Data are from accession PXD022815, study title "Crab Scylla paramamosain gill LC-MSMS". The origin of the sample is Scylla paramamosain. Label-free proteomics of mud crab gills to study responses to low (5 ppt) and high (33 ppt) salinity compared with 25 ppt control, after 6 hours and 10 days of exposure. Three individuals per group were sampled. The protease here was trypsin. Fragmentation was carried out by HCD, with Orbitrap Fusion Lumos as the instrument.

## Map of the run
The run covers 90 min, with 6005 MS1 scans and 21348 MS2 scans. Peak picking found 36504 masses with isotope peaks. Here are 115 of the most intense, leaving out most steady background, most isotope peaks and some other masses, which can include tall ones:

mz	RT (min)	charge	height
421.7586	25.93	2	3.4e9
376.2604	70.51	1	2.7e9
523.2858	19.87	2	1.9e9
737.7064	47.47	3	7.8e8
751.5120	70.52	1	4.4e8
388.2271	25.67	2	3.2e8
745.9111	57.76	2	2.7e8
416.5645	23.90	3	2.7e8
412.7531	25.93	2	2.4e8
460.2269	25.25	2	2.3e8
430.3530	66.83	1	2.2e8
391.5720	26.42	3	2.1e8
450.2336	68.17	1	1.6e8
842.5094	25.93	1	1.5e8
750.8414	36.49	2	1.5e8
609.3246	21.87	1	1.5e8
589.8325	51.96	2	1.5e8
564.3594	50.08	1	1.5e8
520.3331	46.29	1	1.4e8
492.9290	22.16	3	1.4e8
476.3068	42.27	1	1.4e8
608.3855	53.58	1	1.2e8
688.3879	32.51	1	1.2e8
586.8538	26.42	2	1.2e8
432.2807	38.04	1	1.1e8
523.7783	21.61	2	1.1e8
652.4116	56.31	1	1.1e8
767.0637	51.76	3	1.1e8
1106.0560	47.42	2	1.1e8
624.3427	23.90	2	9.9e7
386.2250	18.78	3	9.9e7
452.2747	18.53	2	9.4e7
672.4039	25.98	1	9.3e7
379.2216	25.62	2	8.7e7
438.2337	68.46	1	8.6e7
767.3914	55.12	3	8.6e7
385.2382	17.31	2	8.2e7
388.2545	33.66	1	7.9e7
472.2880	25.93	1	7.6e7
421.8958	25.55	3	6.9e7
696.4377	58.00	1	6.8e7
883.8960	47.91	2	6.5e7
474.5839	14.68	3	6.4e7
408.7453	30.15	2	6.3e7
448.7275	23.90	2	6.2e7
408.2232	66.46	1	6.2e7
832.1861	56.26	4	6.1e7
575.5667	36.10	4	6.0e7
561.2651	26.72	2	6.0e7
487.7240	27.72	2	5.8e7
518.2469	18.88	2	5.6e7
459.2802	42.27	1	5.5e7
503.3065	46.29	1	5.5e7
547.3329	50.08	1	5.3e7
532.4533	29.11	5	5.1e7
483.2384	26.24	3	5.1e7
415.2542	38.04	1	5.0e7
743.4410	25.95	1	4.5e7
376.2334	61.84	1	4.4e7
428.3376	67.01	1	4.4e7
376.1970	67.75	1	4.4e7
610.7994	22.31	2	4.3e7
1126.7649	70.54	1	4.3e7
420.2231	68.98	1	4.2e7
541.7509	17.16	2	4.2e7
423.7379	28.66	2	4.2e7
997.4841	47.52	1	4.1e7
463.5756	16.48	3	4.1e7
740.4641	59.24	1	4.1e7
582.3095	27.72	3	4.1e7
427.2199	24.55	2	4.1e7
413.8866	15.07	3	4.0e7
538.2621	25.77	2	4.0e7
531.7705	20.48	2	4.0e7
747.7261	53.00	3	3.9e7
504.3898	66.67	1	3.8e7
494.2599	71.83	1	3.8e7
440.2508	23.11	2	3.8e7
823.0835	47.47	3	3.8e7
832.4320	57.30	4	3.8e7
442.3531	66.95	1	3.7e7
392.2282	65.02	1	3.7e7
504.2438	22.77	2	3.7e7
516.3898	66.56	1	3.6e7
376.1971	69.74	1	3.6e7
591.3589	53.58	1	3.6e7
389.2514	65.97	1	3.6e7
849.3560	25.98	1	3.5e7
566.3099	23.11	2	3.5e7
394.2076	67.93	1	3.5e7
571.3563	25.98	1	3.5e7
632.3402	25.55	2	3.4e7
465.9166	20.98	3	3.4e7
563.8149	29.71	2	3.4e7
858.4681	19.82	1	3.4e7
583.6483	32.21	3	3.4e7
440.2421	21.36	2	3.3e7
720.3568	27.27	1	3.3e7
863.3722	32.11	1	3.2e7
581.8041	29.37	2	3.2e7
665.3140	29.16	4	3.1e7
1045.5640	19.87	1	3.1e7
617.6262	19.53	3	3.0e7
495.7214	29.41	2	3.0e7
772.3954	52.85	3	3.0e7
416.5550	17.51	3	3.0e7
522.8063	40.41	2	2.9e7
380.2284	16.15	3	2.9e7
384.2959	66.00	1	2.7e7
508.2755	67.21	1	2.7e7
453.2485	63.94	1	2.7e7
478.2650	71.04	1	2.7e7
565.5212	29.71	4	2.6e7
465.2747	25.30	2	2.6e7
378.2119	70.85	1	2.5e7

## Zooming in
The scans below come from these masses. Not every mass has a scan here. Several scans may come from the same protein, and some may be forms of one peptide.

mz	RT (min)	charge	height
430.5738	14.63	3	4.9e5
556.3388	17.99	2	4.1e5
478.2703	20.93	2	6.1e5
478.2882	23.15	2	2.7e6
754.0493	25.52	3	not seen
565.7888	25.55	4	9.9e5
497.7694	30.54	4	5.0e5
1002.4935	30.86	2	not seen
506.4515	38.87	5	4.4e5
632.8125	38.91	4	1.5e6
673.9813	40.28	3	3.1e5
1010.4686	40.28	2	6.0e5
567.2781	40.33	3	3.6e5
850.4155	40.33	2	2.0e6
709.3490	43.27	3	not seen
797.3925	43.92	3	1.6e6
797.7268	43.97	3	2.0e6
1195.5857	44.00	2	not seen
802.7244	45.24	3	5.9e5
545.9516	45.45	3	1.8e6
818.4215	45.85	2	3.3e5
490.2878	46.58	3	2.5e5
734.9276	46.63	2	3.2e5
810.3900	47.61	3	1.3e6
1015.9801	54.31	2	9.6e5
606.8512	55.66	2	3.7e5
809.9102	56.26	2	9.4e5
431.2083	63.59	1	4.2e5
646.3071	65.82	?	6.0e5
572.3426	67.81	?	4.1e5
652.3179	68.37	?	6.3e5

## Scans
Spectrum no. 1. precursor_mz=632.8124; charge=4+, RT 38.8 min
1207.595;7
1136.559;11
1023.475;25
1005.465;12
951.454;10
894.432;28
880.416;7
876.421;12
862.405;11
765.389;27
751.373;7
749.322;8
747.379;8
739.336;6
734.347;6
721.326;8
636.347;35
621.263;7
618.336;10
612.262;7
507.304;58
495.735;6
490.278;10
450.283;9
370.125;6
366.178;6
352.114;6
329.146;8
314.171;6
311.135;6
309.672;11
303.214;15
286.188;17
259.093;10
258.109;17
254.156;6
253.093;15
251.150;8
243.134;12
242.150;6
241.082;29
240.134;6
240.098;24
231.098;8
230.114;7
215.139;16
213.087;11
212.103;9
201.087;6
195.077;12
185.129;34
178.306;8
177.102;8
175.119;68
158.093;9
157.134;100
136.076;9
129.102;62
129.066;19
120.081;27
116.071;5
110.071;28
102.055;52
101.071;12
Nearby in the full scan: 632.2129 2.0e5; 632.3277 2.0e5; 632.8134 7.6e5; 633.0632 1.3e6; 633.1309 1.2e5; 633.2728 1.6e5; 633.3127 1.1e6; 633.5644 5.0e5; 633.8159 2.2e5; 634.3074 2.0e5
Possible sequences:
  ALEQEKDHLQEALEEEEGFKR (0.99)
From: Myosin motor domain-containing protein (O3P69_018921, A0AAW0SHC1)
Fragment matches: 175.119 y1+; 303.214 y2+; 450.283 y3+; 507.304 y4+; 254.156 y4++; 636.347 y5+; 765.389 y6+; 894.432 y7+; 1023.475 y8+; 1136.559 y9+; 1207.595 y10+; 185.129 b2+; 314.171 b3+; 951.454 b8+; 158.093 y1-NH3+; 286.188 y2-NH3+; 490.278 y4-NH3+; 618.336 y5-H2O+; 309.672 y5-H2O++; 747.379 y6-H2O+; 876.421 y7-H2O+; 1005.465 y8-H2O+; 157.134 a2+; 201.087 int. EA; 215.139 int. LE-CO; 230.114 int. EQ-CO; 231.098 int. EE-CO; 240.098 int. EQ-H2O; 241.082 int. EE-H2O; 242.150 int. LQ; 243.134 int. LE; 251.150 int. HL; 253.093 int. DH; 258.109 int. EQ; 259.093 int. EE; 311.135 int. QEA-H2O; 329.146 int. QEA; 366.178 int. DHL; 101.071 immonium Q; 102.055 immonium E; 110.071 immonium H; 120.081 immonium F

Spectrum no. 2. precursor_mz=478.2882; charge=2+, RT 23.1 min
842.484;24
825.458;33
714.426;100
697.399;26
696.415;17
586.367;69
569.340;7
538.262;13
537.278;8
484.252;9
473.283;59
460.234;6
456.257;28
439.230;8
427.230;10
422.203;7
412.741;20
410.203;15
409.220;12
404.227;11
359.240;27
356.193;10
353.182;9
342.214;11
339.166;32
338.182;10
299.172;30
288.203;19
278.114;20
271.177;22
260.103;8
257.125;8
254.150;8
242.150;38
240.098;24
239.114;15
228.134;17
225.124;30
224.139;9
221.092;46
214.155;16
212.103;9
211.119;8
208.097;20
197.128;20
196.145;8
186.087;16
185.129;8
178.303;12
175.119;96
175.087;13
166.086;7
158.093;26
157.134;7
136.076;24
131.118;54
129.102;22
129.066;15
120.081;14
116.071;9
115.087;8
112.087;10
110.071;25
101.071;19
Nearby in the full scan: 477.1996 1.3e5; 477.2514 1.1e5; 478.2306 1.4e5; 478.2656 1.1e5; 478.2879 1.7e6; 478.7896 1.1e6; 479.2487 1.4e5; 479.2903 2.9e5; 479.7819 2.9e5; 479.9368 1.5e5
Possible sequences:
  IQQLNAIR (0.99)
From: Myosin motor domain-containing protein (O3P69_018921, A0AAW0SHC1)
Fragment matches: 175.119 y1+; 288.203 y2+; 359.240 y3+; 473.283 y4+; 586.367 y5+; 714.426 y6+; 842.484 y7+; 242.150 b2+; 158.093 y1-NH3+; 271.177 y2-NH3+; 456.257 y4-NH3+; 569.340 y5-NH3+; 697.399 y6-NH3+; 825.458 y7-NH3+; 224.139 b2-H2O+; 225.124 b2-NH3+; 353.182 b3-NH3+; 214.155 a2+; 342.214 a3+; 157.134 int. AI-CO; 185.129 int. AI; 186.087 int. NA; 228.134 int. LN; 257.125 int. QQ; 299.172 int. LNA; 356.193 int. QLN; 427.230 int. QLNA; 484.252 int. QQLN; 101.071 immonium Q; 112.087 immonium R-NH3

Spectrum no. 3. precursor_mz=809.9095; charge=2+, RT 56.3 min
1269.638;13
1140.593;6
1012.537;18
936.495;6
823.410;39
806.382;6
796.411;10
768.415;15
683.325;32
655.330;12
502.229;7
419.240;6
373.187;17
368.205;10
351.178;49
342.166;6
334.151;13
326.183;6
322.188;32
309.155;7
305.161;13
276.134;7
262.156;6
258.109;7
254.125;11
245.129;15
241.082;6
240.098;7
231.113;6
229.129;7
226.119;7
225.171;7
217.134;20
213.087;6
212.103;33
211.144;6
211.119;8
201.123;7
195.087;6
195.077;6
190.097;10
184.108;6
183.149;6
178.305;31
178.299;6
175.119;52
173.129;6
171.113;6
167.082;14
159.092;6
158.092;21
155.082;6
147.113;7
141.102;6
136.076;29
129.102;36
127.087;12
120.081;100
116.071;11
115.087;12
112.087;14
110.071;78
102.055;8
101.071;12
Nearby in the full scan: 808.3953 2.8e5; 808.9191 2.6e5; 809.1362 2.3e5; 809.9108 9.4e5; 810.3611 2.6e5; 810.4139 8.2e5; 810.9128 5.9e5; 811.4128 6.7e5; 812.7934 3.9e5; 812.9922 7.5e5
Possible sequences:
  [Gln->pyro-Glu]-QGFPNRIPFQEFR (0.90)
From: Myosin motor domain-containing protein (O3P69_018921, A0AAW0SHC1)
Fragment matches: 175.119 y1+; 322.188 y2+; 823.410 y6+; 936.495 y7+; 683.325 b6+; 342.166 b6++; 796.411 b7+; 158.092 y1-NH3+; 305.161 y2-NH3+; 806.382 y6-NH3+; 655.330 a6+; 768.415 a7+; 368.205 int. PNR; 373.187 int. PFQ; 502.229 int. PFQE; 101.071 immonium Q; 102.055 immonium E; 112.087 immonium R-NH3; 120.081 immonium F

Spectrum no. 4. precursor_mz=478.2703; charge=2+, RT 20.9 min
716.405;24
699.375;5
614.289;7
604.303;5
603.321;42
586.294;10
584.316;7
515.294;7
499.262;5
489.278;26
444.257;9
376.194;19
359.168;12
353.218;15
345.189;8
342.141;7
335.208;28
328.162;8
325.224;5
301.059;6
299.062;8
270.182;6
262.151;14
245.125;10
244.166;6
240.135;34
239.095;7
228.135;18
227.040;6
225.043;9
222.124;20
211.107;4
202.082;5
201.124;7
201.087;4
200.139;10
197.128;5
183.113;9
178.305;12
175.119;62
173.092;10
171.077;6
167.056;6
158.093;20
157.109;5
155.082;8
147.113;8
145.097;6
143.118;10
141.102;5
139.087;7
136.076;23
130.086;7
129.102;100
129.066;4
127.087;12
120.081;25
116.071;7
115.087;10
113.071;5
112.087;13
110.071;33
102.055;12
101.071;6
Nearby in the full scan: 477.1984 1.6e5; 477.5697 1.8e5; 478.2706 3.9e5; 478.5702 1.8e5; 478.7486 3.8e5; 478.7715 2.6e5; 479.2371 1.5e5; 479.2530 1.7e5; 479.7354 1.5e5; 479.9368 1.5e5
Possible sequences:
  [Gln->pyro-Glu]-QKLNLNSR (0.99)
From: Myosin motor domain-containing protein (O3P69_018921, A0AAW0SHC1)
Fragment matches: 175.119 y1+; 262.151 y2+; 376.194 y3+; 489.278 y4+; 603.321 y5+; 716.405 y6+; 240.135 b2+; 353.218 b3+; 157.109 y1-H2O+; 158.093 y1-NH3+; 245.125 y2-NH3+; 359.168 y3-NH3+; 586.294 y5-NH3+; 699.375 y6-NH3+; 222.124 b2-H2O+; 335.208 b3-H2O+; 325.224 a3+; 200.139 int. LN-CO; 202.082 int. NS; 228.135 int. LN; 101.071 immonium Q; 112.087 immonium R-NH3

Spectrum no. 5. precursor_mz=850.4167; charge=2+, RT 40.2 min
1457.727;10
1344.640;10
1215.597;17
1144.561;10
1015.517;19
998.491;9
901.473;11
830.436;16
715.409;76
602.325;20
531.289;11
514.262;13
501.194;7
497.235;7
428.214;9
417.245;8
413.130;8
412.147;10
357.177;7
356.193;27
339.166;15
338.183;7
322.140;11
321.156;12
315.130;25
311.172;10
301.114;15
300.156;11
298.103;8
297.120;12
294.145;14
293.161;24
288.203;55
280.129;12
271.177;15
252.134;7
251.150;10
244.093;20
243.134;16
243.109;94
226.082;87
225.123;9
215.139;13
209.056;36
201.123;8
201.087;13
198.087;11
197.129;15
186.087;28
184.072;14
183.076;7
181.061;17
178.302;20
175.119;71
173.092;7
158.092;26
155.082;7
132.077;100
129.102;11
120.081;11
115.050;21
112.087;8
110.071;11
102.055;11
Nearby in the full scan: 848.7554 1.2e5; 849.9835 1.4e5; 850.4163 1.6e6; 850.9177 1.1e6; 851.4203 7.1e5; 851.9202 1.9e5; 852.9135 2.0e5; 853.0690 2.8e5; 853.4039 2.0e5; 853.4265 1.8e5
Possible sequences:
  NQLEAENADLANELR (0.99)
From: Myosin motor domain-containing protein (O3P69_018921, A0AAW0SHC1)
Fragment matches: 175.119 y1+; 288.203 y2+; 417.245 y3+; 531.289 y4+; 602.325 y5+; 715.409 y6+; 830.436 y7+; 901.473 y8+; 1015.517 y9+; 1144.561 y10+; 1215.597 y11+; 1344.640 y12+; 1457.727 y13+; 243.109 b2+; 356.193 b3+; 158.092 y1-NH3+; 271.177 y2-NH3+; 514.262 y4-NH3+; 998.491 y9-NH3+; 226.082 b2-NH3+; 338.183 b3-H2O+; 339.166 b3-NH3+; 173.092 int. EA-CO; 183.076 int. EA-H2O; 186.087 int. NA; 201.087 int. EA; 215.139 int. LE-CO; 225.123 int. LE-H2O; 243.134 int. LE; 244.093 int. EN; 297.120 int. AEN-H2O; 300.156 int. ADL; 301.114 int. NAD; 315.130 int. AEN; 357.177 int. NEL; 428.214 int. LANE; 102.055 immonium E; 112.087 immonium R-NH3

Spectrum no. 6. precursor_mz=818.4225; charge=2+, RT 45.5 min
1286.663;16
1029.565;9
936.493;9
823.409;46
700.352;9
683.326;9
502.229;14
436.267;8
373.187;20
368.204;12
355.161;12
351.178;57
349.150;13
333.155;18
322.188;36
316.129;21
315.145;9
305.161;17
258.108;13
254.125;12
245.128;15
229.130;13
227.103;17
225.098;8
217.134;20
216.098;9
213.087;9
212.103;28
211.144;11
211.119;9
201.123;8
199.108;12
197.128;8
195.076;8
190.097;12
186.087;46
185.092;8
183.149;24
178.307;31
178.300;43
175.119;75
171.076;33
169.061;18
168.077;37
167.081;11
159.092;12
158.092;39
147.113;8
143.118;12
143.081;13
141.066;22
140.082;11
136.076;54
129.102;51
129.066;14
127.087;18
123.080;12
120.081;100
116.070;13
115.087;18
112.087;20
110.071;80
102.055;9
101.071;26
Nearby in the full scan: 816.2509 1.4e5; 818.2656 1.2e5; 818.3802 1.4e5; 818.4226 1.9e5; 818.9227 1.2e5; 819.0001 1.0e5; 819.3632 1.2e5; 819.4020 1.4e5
Compared with scan 3, this peptide measures about 17.03 Da heavier. The peaks in common include scan 3's y1+, y2+, y6+ and y7+. Moved by the same mass: that scan's b6+ to 700.352.
Possible sequences:
  QGFPNRIPFQEFR (0.99)
From: Myosin motor domain-containing protein (O3P69_018921, A0AAW0SHC1)
Fragment matches: 175.119 y1+; 322.188 y2+; 823.409 y6+; 936.493 y7+; 186.087 b2+; 333.155 b3+; 700.352 b6+; 1286.663 y10-NH3+; 168.077 b2-H2O+; 169.061 b2-NH3+; 315.145 b3-H2O+; 316.129 b3-NH3+; 683.326 b6-NH3+; 101.071 a1+; 158.092 a2+; 305.161 a3+; 368.204 int. PNR; 373.187 int. PFQ; 502.229 int. PFQE; 102.055 immonium E; 112.087 immonium R-NH3; 120.081 immonium F

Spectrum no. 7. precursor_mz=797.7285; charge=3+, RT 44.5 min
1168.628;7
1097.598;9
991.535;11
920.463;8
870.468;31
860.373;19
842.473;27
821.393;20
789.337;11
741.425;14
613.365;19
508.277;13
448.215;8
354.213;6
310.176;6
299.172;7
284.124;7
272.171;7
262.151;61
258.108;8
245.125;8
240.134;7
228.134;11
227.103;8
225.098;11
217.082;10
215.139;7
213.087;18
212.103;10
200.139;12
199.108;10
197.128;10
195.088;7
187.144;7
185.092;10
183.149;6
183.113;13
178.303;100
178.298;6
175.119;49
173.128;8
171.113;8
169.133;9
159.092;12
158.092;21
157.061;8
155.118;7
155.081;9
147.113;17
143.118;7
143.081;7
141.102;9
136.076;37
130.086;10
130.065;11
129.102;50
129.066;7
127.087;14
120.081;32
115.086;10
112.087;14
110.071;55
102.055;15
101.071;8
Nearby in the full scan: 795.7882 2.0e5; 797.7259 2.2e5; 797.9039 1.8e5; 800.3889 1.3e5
Possible sequences:
  LTRLEQELNAANIAM[Oxidation]EEADSR picked at isotope +1 (0.90)
From: Myosin motor domain-containing protein (O3P69_018921, A0AAW0SHC1)
Fragment matches: 175.119 y1+; 262.151 y2+; 448.215 y4+; 215.139 b2+; 613.365 b5+; 741.425 b6+; 870.468 b7+; 1097.598 b9+; 1168.628 b10+; 158.092 y1-NH3+; 245.125 y2-NH3+; 789.337 y7-CH4SO+; 860.373 y8-CH4SO+; 197.128 b2-H2O+; 354.213 b3-NH3+; 187.144 a2+; 842.473 a7+; 299.172 int. LNA; 101.071 immonium Q; 102.055 immonium E; 112.087 immonium R-NH3

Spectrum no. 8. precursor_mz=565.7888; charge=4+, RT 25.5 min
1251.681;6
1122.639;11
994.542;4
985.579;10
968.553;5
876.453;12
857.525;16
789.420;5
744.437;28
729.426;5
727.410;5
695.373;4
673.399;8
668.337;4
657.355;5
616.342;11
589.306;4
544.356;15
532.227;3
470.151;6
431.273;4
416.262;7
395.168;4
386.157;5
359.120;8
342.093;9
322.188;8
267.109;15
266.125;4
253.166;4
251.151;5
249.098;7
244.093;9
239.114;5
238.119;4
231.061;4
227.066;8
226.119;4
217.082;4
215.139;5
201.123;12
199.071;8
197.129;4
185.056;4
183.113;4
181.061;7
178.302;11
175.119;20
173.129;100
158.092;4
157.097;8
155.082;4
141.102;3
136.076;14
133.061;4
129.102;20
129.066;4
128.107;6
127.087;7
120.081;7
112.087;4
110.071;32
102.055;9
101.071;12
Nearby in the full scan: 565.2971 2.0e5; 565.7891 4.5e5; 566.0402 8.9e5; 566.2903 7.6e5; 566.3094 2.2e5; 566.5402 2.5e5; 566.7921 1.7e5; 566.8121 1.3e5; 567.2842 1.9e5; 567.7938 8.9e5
Possible sequences:
  SLEDDQALHEHQIAELRQK (0.99)
From: Myosin motor domain-containing protein (O3P69_018921, A0AAW0SHC1)
Fragment matches: 431.273 y3+; 544.356 y4+; 673.399 y5+; 744.437 y6+; 857.525 y7+; 985.579 y8+; 1122.639 y9+; 1251.681 y10+; 201.123 b2+; 129.102 y1-H2O+; 727.410 y6-NH3+; 968.553 y8-NH3+; 183.113 b2-H2O+; 173.129 a2+; 231.061 int. DD; 239.114 int. HE-CO; 244.093 int. DQ; 249.098 int. HE-H2O; 251.151 int. LH; 266.125 int. HQ; 267.109 int. HE; 322.188 int. ALH; 359.120 int. DDQ; 395.168 int. EHQ; 532.227 int. HEHQ; 101.071 immonium Q; 102.055 immonium E; 110.071 immonium H; 112.087 immonium R-NH3

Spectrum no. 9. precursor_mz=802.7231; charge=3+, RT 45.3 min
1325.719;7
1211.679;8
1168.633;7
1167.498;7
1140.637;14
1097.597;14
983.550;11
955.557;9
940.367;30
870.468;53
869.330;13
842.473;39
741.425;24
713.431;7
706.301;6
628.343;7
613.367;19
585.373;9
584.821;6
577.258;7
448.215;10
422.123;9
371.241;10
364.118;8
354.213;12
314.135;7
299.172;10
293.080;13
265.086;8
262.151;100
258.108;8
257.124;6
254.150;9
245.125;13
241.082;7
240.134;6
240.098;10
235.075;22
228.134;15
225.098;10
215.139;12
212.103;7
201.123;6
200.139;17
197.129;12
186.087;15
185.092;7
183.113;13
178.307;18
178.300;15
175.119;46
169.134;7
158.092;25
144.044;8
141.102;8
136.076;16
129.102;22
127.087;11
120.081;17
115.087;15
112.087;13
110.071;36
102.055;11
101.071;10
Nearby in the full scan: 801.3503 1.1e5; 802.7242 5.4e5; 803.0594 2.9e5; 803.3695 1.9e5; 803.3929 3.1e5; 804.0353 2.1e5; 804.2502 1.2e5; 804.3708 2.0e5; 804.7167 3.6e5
Possible sequences:
  LTRLEQELNAANIAM[Dioxidation]EEADSR (0.90)
From: Myosin motor domain-containing protein (O3P69_018921, A0AAW0SHC1)
Fragment matches: 175.119 y1+; 262.151 y2+; 448.215 y4+; 577.258 y5+; 706.301 y6+; 869.330 y7+; 940.367 y8+; 1167.498 y10+; 215.139 b2+; 371.241 b3+; 613.367 b5+; 741.425 b6+; 870.468 b7+; 983.550 b8+; 1097.597 b9+; 1168.633 b10+; 584.821 b10++; 158.092 y1-NH3+; 245.125 y2-NH3+; 197.129 b2-H2O+; 354.213 b3-NH3+; 585.373 a5+; 713.431 a6+; 842.473 a7+; 955.557 a8+; 1140.637 a10+; 186.087 int. NA; 200.139 int. LN-CO; 228.134 int. LN; 235.075 int. AM[Dioxidation]; 240.098 int. EQ-H2O; 257.124 int. NAA; 258.108 int. EQ; 265.086 int. M[Dioxidation]E-CO; 293.080 int. M[Dioxidation]E; 299.172 int. LNA; 364.118 int. AM[Dioxidation]E; 422.123 int. M[Dioxidation]EE; 101.071 immonium Q; 102.055 immonium E; 112.087 immonium R-NH3

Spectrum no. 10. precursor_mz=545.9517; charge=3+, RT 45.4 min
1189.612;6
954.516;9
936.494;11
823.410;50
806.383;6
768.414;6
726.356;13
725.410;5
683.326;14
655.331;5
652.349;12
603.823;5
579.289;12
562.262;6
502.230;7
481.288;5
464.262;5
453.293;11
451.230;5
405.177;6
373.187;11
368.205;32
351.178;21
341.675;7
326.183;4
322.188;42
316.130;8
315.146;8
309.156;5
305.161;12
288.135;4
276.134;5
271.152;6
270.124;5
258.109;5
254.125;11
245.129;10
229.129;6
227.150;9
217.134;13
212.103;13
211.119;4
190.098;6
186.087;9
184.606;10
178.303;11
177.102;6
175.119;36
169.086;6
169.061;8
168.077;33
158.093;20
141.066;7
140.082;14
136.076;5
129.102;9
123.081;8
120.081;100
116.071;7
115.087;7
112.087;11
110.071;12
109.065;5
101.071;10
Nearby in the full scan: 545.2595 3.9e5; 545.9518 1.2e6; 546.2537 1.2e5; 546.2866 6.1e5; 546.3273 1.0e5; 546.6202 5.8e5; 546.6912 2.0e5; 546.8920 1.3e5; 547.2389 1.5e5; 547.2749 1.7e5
The same neutral mass as scan 6, at another charge and at about the same time. Recurring here: scan 6's b2+, y1+, y2+, y6+ and y7+.
Possible sequences:
  QGFPNRIPFQEFR (0.99)
From: Myosin motor domain-containing protein (O3P69_018921, A0AAW0SHC1)
Fragment matches: 175.119 y1+; 322.188 y2+; 451.230 y3+; 579.289 y4+; 726.356 y5+; 823.410 y6+; 936.494 y7+; 603.823 y9++; 652.349 y10++; 186.087 b2+; 562.262 y4-NH3+; 806.383 y6-NH3+; 1189.612 y9-NH3+; 168.077 b2-H2O+; 169.061 b2-NH3+; 315.146 b3-H2O+; 316.130 b3-NH3+; 683.326 b6-NH3+; 341.675 b6-H2O++; 101.071 a1+; 158.093 a2+; 305.161 a3+; 212.103 int. PN; 217.134 int. FP-CO; 245.129 int. FP; 258.109 int. QE; 271.152 int. NR; 276.134 int. FQ; 368.205 int. PNR; 373.187 int. PFQ; 405.177 int. FQE; 481.288 int. PNRI; 502.230 int. PFQE; 725.410 int. PNRIPF; 112.087 immonium R-NH3; 120.081 immonium F

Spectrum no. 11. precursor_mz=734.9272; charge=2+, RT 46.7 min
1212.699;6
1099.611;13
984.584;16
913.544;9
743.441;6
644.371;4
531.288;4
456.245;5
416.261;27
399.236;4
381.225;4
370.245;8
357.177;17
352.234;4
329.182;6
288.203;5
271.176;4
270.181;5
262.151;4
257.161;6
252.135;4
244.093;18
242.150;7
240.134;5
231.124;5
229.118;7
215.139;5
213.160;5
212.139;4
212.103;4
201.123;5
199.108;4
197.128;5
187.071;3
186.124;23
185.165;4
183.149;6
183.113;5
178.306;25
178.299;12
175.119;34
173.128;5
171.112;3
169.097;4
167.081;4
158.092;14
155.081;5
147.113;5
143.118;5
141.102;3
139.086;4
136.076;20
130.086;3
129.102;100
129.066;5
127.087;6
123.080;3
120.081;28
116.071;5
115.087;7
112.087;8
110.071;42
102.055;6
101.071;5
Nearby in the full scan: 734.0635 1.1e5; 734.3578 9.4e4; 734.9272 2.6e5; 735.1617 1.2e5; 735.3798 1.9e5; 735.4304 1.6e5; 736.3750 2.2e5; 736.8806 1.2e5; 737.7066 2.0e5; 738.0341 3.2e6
Possible sequences:
  AGKIDAGLVLDQLR (0.99)
From: Myosin motor domain-containing protein (O3P69_018921, A0AAW0SHC1)
Fragment matches: 175.119 y1+; 288.203 y2+; 416.261 y3+; 531.288 y4+; 644.371 y5+; 743.441 y6+; 913.544 y8+; 984.584 y9+; 1099.611 y10+; 1212.699 y11+; 129.066 b2+; 257.161 b3+; 370.245 b4+; 158.092 y1-NH3+; 271.176 y2-NH3+; 399.236 y3-NH3+; 240.134 b3-NH3+; 352.234 b4-H2O+; 101.071 a2+; 242.150 int. AGL; 244.093 int. DAG; 270.181 int. GLV; 357.177 int. LDQ; 456.245 int. VLDQ; 112.087 immonium R-NH3

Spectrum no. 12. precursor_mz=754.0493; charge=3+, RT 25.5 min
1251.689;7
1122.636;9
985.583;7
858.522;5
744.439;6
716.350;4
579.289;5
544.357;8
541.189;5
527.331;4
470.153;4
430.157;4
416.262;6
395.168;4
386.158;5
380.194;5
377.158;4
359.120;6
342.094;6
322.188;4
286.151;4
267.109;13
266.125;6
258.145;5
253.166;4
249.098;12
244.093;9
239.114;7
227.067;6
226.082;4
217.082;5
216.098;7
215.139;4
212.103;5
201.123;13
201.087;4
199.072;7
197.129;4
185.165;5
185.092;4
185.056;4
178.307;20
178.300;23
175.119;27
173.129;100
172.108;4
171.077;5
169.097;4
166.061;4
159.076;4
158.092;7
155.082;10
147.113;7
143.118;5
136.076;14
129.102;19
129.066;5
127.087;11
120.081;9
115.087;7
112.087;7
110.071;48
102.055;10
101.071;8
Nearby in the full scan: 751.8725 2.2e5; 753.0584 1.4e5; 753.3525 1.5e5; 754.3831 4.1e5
Same neutral mass as scan 8, at another charge and at about the same time. Recurring here: that scan's b2+, y4+, y6+, y8+, y9+ and y10+.
Possible sequences:
  SLEDDQALHEHQIAELRQK (0.90)
From: Myosin motor domain-containing protein (O3P69_018921, A0AAW0SHC1)
Fragment matches: 147.113 y1+; 544.357 y4+; 744.439 y6+; 985.583 y8+; 1122.636 y9+; 1251.689 y10+; 201.123 b2+; 129.102 y1-H2O+; 258.145 y2-NH3+; 527.331 y4-NH3+; 173.129 a2+; 322.188 int. ALH; 359.120 int. DDQ; 377.158 int. EHQ-H2O; 380.194 int. LHE; 395.168 int. EHQ; 430.157 int. DDQA; 101.071 immonium Q; 102.055 immonium E; 110.071 immonium H; 112.087 immonium R-NH3

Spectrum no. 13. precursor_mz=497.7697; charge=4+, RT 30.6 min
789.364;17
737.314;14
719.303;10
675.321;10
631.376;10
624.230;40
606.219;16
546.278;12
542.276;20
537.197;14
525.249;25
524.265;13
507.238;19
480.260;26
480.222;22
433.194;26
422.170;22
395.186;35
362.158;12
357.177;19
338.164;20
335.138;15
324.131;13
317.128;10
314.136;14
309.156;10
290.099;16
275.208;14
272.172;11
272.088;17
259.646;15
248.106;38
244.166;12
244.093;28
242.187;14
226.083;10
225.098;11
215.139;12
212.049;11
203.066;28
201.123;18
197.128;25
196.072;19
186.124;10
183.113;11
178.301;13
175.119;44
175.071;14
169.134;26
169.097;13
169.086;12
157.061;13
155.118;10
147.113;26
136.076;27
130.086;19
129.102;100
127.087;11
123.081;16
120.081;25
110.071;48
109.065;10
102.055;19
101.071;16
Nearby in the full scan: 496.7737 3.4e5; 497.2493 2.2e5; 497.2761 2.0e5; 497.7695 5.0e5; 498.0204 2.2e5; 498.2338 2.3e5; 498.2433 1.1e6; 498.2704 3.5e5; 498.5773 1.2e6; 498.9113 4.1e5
Possible sequences:
  HSHAIENLNVEIDQLKK (0.99)
From: Myosin motor domain-containing protein (O3P69_018921, A0AAW0SHC1)
Fragment matches: 147.113 y1+; 275.208 y2+; 631.376 y5+; 225.098 b2+; 362.158 b3+; 433.194 b4+; 546.278 b5+; 675.321 b6+; 338.164 b6++; 789.364 b7+; 395.186 b7++; 129.102 y1-H2O+; 130.086 y1-NH3+; 357.177 int. IEN; 101.071 immonium Q; 102.055 immonium E; 110.071 immonium H

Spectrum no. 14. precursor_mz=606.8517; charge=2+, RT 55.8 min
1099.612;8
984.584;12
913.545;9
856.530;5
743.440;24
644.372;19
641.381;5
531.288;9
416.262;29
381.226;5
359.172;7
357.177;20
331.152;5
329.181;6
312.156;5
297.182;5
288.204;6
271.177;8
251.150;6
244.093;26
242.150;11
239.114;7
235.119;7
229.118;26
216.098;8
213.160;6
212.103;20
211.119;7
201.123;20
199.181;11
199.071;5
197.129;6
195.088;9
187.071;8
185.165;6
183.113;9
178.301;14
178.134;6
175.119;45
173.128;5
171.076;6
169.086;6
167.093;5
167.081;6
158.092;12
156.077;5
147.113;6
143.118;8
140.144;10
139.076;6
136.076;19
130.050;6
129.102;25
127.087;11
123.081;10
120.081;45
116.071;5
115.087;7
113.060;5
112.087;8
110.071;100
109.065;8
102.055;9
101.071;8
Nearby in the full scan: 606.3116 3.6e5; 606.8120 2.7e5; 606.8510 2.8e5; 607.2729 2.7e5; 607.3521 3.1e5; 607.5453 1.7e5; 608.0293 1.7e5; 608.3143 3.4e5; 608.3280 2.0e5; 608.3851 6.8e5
Compared with scan 11, this peptide measures about 256.15 Da lighter. The peaks in common include scan 11's y2+, y3+, y4+, y5+, y6+, y8+, y9+ and y10+.
Possible sequences:
  IDAGLVLDQLR (0.99)
From: Myosin motor domain-containing protein (O3P69_018921, A0AAW0SHC1)
Fragment matches: 175.119 y1+; 288.204 y2+; 416.262 y3+; 531.288 y4+; 644.372 y5+; 743.440 y6+; 856.530 y7+; 913.545 y8+; 984.584 y9+; 1099.612 y10+; 229.118 b2+; 357.177 b4+; 158.092 y1-NH3+; 271.177 y2-NH3+; 201.123 a2+; 329.181 a4+; 242.150 int. AGL; 244.093 int. DAG; 101.071 immonium Q; 112.087 immonium R-NH3

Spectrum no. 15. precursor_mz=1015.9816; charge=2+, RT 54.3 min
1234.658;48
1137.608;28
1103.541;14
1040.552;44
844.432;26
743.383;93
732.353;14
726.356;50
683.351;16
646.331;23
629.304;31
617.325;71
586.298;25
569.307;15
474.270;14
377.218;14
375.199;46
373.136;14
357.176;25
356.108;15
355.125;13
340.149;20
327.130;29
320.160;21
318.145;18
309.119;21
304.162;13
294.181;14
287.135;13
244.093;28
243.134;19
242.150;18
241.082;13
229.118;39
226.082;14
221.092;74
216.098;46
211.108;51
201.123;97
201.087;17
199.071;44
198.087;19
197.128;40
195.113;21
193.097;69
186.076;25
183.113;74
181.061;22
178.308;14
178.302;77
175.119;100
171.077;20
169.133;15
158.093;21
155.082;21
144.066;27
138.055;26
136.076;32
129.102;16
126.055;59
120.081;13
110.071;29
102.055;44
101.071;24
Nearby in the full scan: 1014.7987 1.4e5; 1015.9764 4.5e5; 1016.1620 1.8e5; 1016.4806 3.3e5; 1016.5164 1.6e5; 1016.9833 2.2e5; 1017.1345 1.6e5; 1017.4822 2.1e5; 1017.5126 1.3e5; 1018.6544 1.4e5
Possible sequences:
  EVESQLNELQEDLEAER (0.90)
From: Myosin motor domain-containing protein (O3P69_018921, A0AAW0SHC1)
Fragment matches: 175.119 y1+; 304.162 y2+; 375.199 y3+; 617.325 y5+; 732.353 y6+; 229.118 b2+; 158.093 y1-NH3+; 287.135 y2-NH3+; 211.108 b2-H2O+; 340.149 b3-H2O+; 102.055 a1+; 201.123 a2+; 355.125 int. QED-H2O; 357.176 int. LNE; 373.136 int. QED; 101.071 immonium Q

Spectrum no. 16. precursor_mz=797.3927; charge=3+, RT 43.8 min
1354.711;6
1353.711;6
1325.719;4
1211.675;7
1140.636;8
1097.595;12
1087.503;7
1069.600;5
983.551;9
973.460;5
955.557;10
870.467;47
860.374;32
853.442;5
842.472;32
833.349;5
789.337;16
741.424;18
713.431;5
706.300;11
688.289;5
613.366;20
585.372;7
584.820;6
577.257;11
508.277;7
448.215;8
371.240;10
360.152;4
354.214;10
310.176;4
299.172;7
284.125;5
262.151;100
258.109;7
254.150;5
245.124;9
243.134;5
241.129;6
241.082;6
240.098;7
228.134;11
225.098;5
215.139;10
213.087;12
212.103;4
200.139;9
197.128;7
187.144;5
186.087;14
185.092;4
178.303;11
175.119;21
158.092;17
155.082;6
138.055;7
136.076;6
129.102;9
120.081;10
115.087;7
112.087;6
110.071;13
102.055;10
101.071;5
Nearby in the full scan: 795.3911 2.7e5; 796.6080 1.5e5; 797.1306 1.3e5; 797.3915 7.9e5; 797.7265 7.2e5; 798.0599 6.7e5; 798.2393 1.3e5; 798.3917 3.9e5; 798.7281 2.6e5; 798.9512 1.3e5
Compared with scan 9, the neutral mass is about 15.99 Da lighter. Shared peaks include scan 9's b8+, b9+, b10++, y1+, y2+, y4+, y5+ and y6+.
Possible sequences:
  LTRLEQELNAANIAM[Oxidation]EEADSR (0.99)
From: Myosin motor domain-containing protein (O3P69_018921, A0AAW0SHC1)
Fragment matches: 175.119 y1+; 262.151 y2+; 448.215 y4+; 577.257 y5+; 706.300 y6+; 215.139 b2+; 371.240 b3+; 613.366 b5+; 741.424 b6+; 870.467 b7+; 983.551 b8+; 1097.595 b9+; 584.820 b10++; 1353.711 b12+; 158.092 y1-NH3+; 245.124 y2-NH3+; 360.152 y3-NH3+; 688.289 y6-H2O+; 789.337 y7-CH4SO+; 860.374 y8-CH4SO+; 973.460 y9-CH4SO+; 1087.503 y10-CH4SO+; 197.128 b2-H2O+; 354.214 b3-NH3+; 853.442 b7-NH3+; 187.144 a2+; 585.372 a5+; 713.431 a6+; 842.472 a7+; 955.557 a8+; 1069.600 a9+; 1325.719 a12+; 186.087 int. NA; 200.139 int. LN-CO; 228.134 int. LN; 240.098 int. EQ-H2O; 243.134 int. LE; 258.109 int. EQ; 299.172 int. LNA; 101.071 immonium Q; 102.055 immonium E; 112.087 immonium R-NH3; 1354.711 b12+ M+1

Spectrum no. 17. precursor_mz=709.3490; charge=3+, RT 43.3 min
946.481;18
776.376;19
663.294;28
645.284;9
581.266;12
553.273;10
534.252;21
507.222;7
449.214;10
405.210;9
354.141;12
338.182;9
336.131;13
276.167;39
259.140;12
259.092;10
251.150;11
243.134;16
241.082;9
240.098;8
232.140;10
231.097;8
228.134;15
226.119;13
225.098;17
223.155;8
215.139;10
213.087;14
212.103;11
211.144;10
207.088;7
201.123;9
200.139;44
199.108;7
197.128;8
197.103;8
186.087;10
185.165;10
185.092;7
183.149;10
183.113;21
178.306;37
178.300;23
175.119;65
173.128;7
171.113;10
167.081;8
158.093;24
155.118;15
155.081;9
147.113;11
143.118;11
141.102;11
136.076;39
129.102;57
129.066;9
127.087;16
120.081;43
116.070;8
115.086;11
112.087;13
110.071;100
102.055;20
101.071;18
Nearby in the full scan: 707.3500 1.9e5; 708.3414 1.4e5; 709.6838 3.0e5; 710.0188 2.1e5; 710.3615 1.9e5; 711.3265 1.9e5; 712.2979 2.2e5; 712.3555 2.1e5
Possible sequences:
  NLESHLQETQGLLEEETR (0.99)
From: Myosin motor domain-containing protein (O3P69_018921, A0AAW0SHC1)
Fragment matches: 175.119 y1+; 276.167 y2+; 405.210 y3+; 534.252 y4+; 663.294 y5+; 776.376 y6+; 946.481 y8+; 228.134 b2+; 581.266 b5+; 158.093 y1-NH3+; 259.140 y2-NH3+; 645.284 y5-H2O+; 200.139 a2+; 553.273 a5+; 336.131 int. ESH-H2O; 338.182 int. SHL; 354.141 int. ESH; 101.071 immonium Q; 102.055 immonium E; 110.071 immonium H; 112.087 immonium R-NH3

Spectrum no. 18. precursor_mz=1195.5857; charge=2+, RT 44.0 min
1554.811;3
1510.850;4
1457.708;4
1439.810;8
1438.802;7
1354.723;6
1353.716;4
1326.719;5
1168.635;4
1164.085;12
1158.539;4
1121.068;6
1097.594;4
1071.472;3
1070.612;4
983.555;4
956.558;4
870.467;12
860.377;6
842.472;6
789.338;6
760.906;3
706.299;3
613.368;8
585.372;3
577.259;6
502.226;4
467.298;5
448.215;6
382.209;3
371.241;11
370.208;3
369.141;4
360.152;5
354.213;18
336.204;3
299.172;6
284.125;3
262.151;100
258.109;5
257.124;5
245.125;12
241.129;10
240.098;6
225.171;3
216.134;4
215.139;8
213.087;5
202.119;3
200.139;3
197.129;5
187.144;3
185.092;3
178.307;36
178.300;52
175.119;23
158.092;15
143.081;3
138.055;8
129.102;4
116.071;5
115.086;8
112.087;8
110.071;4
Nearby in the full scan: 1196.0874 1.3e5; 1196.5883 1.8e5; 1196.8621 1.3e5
The same neutral mass as scan 16, at another charge and at about the same time. Shared peaks include scan 16's b8+, b9+, b12+, y1+, y2+, y4+, y5+ and y6+.
Possible sequences:
  LTRLEQELNAANIAM[Oxidation]EEADSR (0.99)
From: Myosin motor domain-containing protein (O3P69_018921, A0AAW0SHC1)
Fragment matches: 175.119 y1+; 262.151 y2+; 448.215 y4+; 577.259 y5+; 706.299 y6+; 215.139 b2+; 371.241 b3+; 613.368 b5+; 870.467 b7+; 983.555 b8+; 1097.594 b9+; 1168.635 b10+; 1353.716 b12+; 158.092 y1-NH3+; 245.125 y2-NH3+; 360.152 y3-NH3+; 789.338 y7-CH4SO+; 860.377 y8-CH4SO+; 1158.539 y11-CH4SO+; 197.129 b2-H2O+; 354.213 b3-NH3+; 467.298 b4-NH3+; 760.906 b14-NH3++; 187.144 a2+; 585.372 a5+; 842.472 a7+; 115.086 int. AA-CO; 143.081 int. AA; 240.098 int. EQ-H2O; 257.124 int. NAA; 258.109 int. EQ; 299.172 int. LNA; 370.208 int. LNAA; 112.087 immonium R-NH3; 1354.723 b12+ M+1

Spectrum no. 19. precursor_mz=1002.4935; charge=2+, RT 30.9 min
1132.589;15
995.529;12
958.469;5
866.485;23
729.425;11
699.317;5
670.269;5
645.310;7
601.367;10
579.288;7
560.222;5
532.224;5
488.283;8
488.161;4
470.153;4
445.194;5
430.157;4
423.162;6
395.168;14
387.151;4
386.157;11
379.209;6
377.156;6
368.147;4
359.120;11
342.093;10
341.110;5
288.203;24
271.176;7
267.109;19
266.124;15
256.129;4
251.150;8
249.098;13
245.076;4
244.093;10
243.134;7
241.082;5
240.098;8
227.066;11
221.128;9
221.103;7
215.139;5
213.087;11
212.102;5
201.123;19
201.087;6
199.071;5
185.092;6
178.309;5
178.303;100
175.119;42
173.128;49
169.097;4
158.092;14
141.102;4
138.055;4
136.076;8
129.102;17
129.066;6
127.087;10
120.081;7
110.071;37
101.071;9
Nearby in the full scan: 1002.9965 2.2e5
Against scan 12, this peptide measures about 256.15 Da lighter. Recurring here: that scan's b2+. Moved by the same mass: scan 12's y4+ to 288.203 (y2+ here), y6+ to 488.283 (y4+ here), y8+ to 729.425 (y6+ here), y9+ to 866.485 (y7+ here), y10+ to 995.529 (y8+ here).
Possible sequences:
  SLEDDQALHEHQIAELR (0.99)
From: Myosin motor domain-containing protein (O3P69_018921, A0AAW0SHC1)
Fragment matches: 175.119 y1+; 288.203 y2+; 488.283 y4+; 601.367 y5+; 729.425 y6+; 866.485 y7+; 995.529 y8+; 1132.589 y9+; 201.123 b2+; 445.194 b4+; 560.222 b5+; 158.092 y1-NH3+; 271.176 y2-NH3+; 670.269 b6-H2O+; 173.128 a2+; 532.224 a5+; 359.120 int. DDQ; 377.156 int. EHQ-H2O; 379.209 int. HQI; 395.168 int. EHQ; 430.157 int. DDQA; 488.161 int. EDDQ; 101.071 immonium Q; 110.071 immonium H

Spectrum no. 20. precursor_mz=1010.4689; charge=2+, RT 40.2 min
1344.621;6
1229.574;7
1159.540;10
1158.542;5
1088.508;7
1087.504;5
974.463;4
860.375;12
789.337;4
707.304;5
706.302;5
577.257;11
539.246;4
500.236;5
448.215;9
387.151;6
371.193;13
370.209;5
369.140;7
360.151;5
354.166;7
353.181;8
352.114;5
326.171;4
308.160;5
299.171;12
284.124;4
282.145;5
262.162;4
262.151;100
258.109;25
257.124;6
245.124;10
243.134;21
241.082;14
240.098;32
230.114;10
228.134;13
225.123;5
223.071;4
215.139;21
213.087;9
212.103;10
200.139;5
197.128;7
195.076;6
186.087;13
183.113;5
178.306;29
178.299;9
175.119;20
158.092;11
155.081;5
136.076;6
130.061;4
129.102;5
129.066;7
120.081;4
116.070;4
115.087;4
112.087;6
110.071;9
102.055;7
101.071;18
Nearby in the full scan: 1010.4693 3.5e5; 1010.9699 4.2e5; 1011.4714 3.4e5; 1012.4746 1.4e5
Relative to scan 16, this peptide measures about 370.23 Da lighter. Shared peaks include scan 16's y1+, y2+, y4+, y5+ and y6+. Shifted by that mass: that scan's b5+ to 243.134 (b2+ here), b6+ to 371.193 (b3+ here), b7+ to 500.236 (b4+ here).
Possible sequences:
  LEQELNAANIAM[Oxidation]EEADSR (0.90)
From: Myosin motor domain-containing protein (O3P69_018921, A0AAW0SHC1)
Fragment matches: 175.119 y1+; 262.151 y2+; 448.215 y4+; 577.257 y5+; 706.302 y6+; 243.134 b2+; 371.193 b3+; 500.236 b4+; 158.092 y1-NH3+; 245.124 y2-NH3+; 360.151 y3-NH3+; 789.337 y7-CH4SO+; 860.375 y8-CH4SO+; 1087.504 y10-CH4SO+; 1158.542 y11-CH4SO+; 1229.574 y12-CH4SO+; 225.123 b2-H2O+; 353.181 b3-H2O+; 354.166 b3-NH3+; 215.139 a2+; 257.124 int. NAA; 299.171 int. LNA; 369.140 int. EQE-H2O; 370.209 int. LNAA; 387.151 int. EQE; 101.071 immonium Q; 102.055 immonium E; 112.087 immonium R-NH3; 1088.508 y10-CH4SO+ M+1

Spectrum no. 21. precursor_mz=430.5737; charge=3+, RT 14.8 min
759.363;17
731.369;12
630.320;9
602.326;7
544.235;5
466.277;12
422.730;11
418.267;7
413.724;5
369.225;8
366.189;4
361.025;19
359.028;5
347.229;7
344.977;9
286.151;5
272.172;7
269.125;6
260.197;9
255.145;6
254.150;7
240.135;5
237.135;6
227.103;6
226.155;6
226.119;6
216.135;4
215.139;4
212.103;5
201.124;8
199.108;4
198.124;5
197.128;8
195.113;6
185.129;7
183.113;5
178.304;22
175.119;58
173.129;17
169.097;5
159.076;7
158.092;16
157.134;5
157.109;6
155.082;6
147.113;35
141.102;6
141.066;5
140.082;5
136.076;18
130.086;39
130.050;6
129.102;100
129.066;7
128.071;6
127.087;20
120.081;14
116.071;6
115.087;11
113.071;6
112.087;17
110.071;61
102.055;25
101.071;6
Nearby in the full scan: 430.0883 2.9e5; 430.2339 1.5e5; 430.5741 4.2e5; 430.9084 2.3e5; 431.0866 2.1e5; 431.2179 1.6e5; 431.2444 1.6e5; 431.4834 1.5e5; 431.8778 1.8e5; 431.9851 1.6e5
Possible sequences:
  SKREEELASLK (0.99)
From: Myosin motor domain-containing protein (O3P69_018921, A0AAW0SHC1)
Fragment matches: 147.113 y1+; 260.197 y2+; 347.229 y3+; 418.267 y4+; 216.135 b2+; 630.320 b5+; 759.363 b6+; 129.102 y1-H2O+; 130.086 y1-NH3+; 201.124 y4-NH3++; 198.124 b2-H2O+; 199.108 b2-NH3+; 602.326 a5+; 731.369 a6+; 102.055 immonium E; 112.087 immonium R-NH3

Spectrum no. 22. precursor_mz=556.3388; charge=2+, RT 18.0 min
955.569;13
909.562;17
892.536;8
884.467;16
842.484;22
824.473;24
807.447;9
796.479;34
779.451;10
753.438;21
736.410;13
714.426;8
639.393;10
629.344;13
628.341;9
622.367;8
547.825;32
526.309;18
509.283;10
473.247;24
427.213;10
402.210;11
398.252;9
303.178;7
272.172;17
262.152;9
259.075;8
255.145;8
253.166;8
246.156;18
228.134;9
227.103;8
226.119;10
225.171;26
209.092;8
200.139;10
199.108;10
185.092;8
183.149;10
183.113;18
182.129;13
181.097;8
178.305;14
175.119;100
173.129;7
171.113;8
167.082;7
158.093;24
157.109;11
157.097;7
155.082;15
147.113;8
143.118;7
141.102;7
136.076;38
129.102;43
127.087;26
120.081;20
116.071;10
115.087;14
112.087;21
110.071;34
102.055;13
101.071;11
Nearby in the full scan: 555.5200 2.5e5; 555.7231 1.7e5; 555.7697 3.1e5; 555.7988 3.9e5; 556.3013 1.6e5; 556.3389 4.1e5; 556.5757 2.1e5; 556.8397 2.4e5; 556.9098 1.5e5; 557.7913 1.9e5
Against scan 2, this peptide measures about 156.10 Da heavier. Recurring here: that scan's y1+, y6+ and y7+. Shifted by that mass: scan 2's b2+ to 398.252 (b3+ here).
Possible sequences:
  RIQQLNAIR (0.99)
From: Myosin motor domain-containing protein (O3P69_018921, A0AAW0SHC1)
Fragment matches: 175.119 y1+; 714.426 y6+; 842.484 y7+; 955.569 y8+; 398.252 b3+; 526.309 b4+; 639.393 b5+; 753.438 b6+; 824.473 b7+; 157.109 y1-H2O+; 158.093 y1-NH3+; 253.166 b2-NH3+; 509.283 b4-NH3+; 255.145 b4-NH3++; 622.367 b5-NH3+; 736.410 b6-NH3+; 807.447 b7-NH3+; 796.479 a7+; 547.825 prec-NH3++; 101.071 immonium Q; 112.087 immonium R-NH3

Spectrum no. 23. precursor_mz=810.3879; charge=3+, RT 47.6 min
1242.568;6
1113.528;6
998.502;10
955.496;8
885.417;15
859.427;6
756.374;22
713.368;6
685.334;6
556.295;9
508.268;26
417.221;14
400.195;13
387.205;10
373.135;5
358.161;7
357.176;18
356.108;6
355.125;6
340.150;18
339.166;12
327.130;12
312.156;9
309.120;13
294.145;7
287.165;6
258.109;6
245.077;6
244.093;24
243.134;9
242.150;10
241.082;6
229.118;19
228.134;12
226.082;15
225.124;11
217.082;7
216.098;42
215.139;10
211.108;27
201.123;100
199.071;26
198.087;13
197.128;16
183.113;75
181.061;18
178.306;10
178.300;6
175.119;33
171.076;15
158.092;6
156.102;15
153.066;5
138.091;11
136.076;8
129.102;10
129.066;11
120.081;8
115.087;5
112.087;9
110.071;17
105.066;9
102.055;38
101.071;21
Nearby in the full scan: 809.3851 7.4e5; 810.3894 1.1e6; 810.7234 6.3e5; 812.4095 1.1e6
Possible sequences:
  EVESQLNELQEDLEAERNQR (0.90)
From: Myosin motor domain-containing protein (O3P69_018921, A0AAW0SHC1)
Fragment matches: 175.119 y1+; 417.221 y3+; 287.165 y4++; 387.205 y6++; 508.268 y8++; 229.118 b2+; 358.161 b3+; 158.092 y1-NH3+; 400.195 y3-NH3+; 556.295 y4-NH3+; 685.334 y5-NH3+; 756.374 y6-NH3+; 885.417 y7-NH3+; 998.502 y8-NH3+; 1113.528 y9-NH3+; 1242.568 y10-NH3+; 211.108 b2-H2O+; 340.150 b3-H2O+; 102.055 a1+; 201.123 a2+; 198.087 int. SQ-H2O; 199.071 int. ES-H2O; 215.139 int. EL-CO; 216.098 int. SQ; 217.082 int. ES; 225.124 int. EL-H2O; 226.082 int. NE-H2O; 228.134 int. LN; 242.150 int. QL; 243.134 int. EL; 244.093 int. NE; 245.077 int. ED; 258.109 int. QE; 339.166 int. LNE-H2O; 355.125 int. QED-H2O; 357.176 int. LNE; 373.135 int. QED; 101.071 immonium Q; 112.087 immonium R-NH3

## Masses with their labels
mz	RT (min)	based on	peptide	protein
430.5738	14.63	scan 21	SKREEELASLK	Myosin motor domain-containing protein (A0AAW0SHC1)
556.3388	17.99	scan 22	RIQQLNAIR	Myosin motor domain-containing protein (A0AAW0SHC1)
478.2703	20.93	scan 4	[Gln->pyro-Glu]-QKLNLNSR	Myosin motor domain-containing protein (A0AAW0SHC1)
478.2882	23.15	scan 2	IQQLNAIR	Myosin motor domain-containing protein (A0AAW0SHC1)
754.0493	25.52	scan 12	SLEDDQALHEHQIAELRQK	Myosin motor domain-containing protein (A0AAW0SHC1)
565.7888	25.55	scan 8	SLEDDQALHEHQIAELRQK	Myosin motor domain-containing protein (A0AAW0SHC1)
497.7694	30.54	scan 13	HSHAIENLNVEIDQLKK	Myosin motor domain-containing protein (A0AAW0SHC1)
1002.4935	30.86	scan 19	SLEDDQALHEHQIAELR	Myosin motor domain-containing protein (A0AAW0SHC1)
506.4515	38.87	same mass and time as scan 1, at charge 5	ALEQEKDHLQEALEEEEGFKR	Myosin motor domain-containing protein (A0AAW0SHC1)
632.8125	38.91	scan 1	ALEQEKDHLQEALEEEEGFKR	Myosin motor domain-containing protein (A0AAW0SHC1)
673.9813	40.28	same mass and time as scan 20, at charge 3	LEQELNAANIAM[Oxidation]EEADSR	Myosin motor domain-containing protein (A0AAW0SHC1)
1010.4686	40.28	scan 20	LEQELNAANIAM[Oxidation]EEADSR	Myosin motor domain-containing protein (A0AAW0SHC1)
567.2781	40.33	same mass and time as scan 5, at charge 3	NQLEAENADLANELR	Myosin motor domain-containing protein (A0AAW0SHC1)
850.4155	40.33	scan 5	NQLEAENADLANELR	Myosin motor domain-containing protein (A0AAW0SHC1)
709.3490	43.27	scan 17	NLESHLQETQGLLEEETR	Myosin motor domain-containing protein (A0AAW0SHC1)
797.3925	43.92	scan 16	LTRLEQELNAANIAM[Oxidation]EEADSR	Myosin motor domain-containing protein (A0AAW0SHC1)
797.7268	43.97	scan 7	LTRLEQELNAANIAM[Oxidation]EEADSR picked at isotope +1	Myosin motor domain-containing protein (A0AAW0SHC1)
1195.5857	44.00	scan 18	LTRLEQELNAANIAM[Oxidation]EEADSR	Myosin motor domain-containing protein (A0AAW0SHC1)
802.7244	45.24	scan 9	LTRLEQELNAANIAM[Dioxidation]EEADSR	Myosin motor domain-containing protein (A0AAW0SHC1)
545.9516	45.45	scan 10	QGFPNRIPFQEFR	Myosin motor domain-containing protein (A0AAW0SHC1)
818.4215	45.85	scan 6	QGFPNRIPFQEFR	Myosin motor domain-containing protein (A0AAW0SHC1)
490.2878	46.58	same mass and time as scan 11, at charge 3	AGKIDAGLVLDQLR	Myosin motor domain-containing protein (A0AAW0SHC1)
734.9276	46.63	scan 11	AGKIDAGLVLDQLR	Myosin motor domain-containing protein (A0AAW0SHC1)
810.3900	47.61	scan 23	EVESQLNELQEDLEAERNQR	Myosin motor domain-containing protein (A0AAW0SHC1)
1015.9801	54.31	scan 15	EVESQLNELQEDLEAER	Myosin motor domain-containing protein (A0AAW0SHC1)
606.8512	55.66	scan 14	IDAGLVLDQLR	Myosin motor domain-containing protein (A0AAW0SHC1)
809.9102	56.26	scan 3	[Gln->pyro-Glu]-QGFPNRIPFQEFR	Myosin motor domain-containing protein (A0AAW0SHC1)
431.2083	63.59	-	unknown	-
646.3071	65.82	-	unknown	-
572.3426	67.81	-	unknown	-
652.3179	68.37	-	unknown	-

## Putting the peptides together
- Scans 1, 2, 3, 4, 5, 6, 7, 8, 9, 10, 11, 12, 13, 14, 15, 16, 17, 18, 19, 20, 21, 22 and 23: 17 peptides of Myosin motor domain-containing protein (O3P69_018921, A0AAW0SHC1). These scans cover residues 347-360, 373-385, 469-477, 775-794, 830-840, 842-877, 887-901, 942-962, 972-997 and 1000-1020 of its 1675 residues.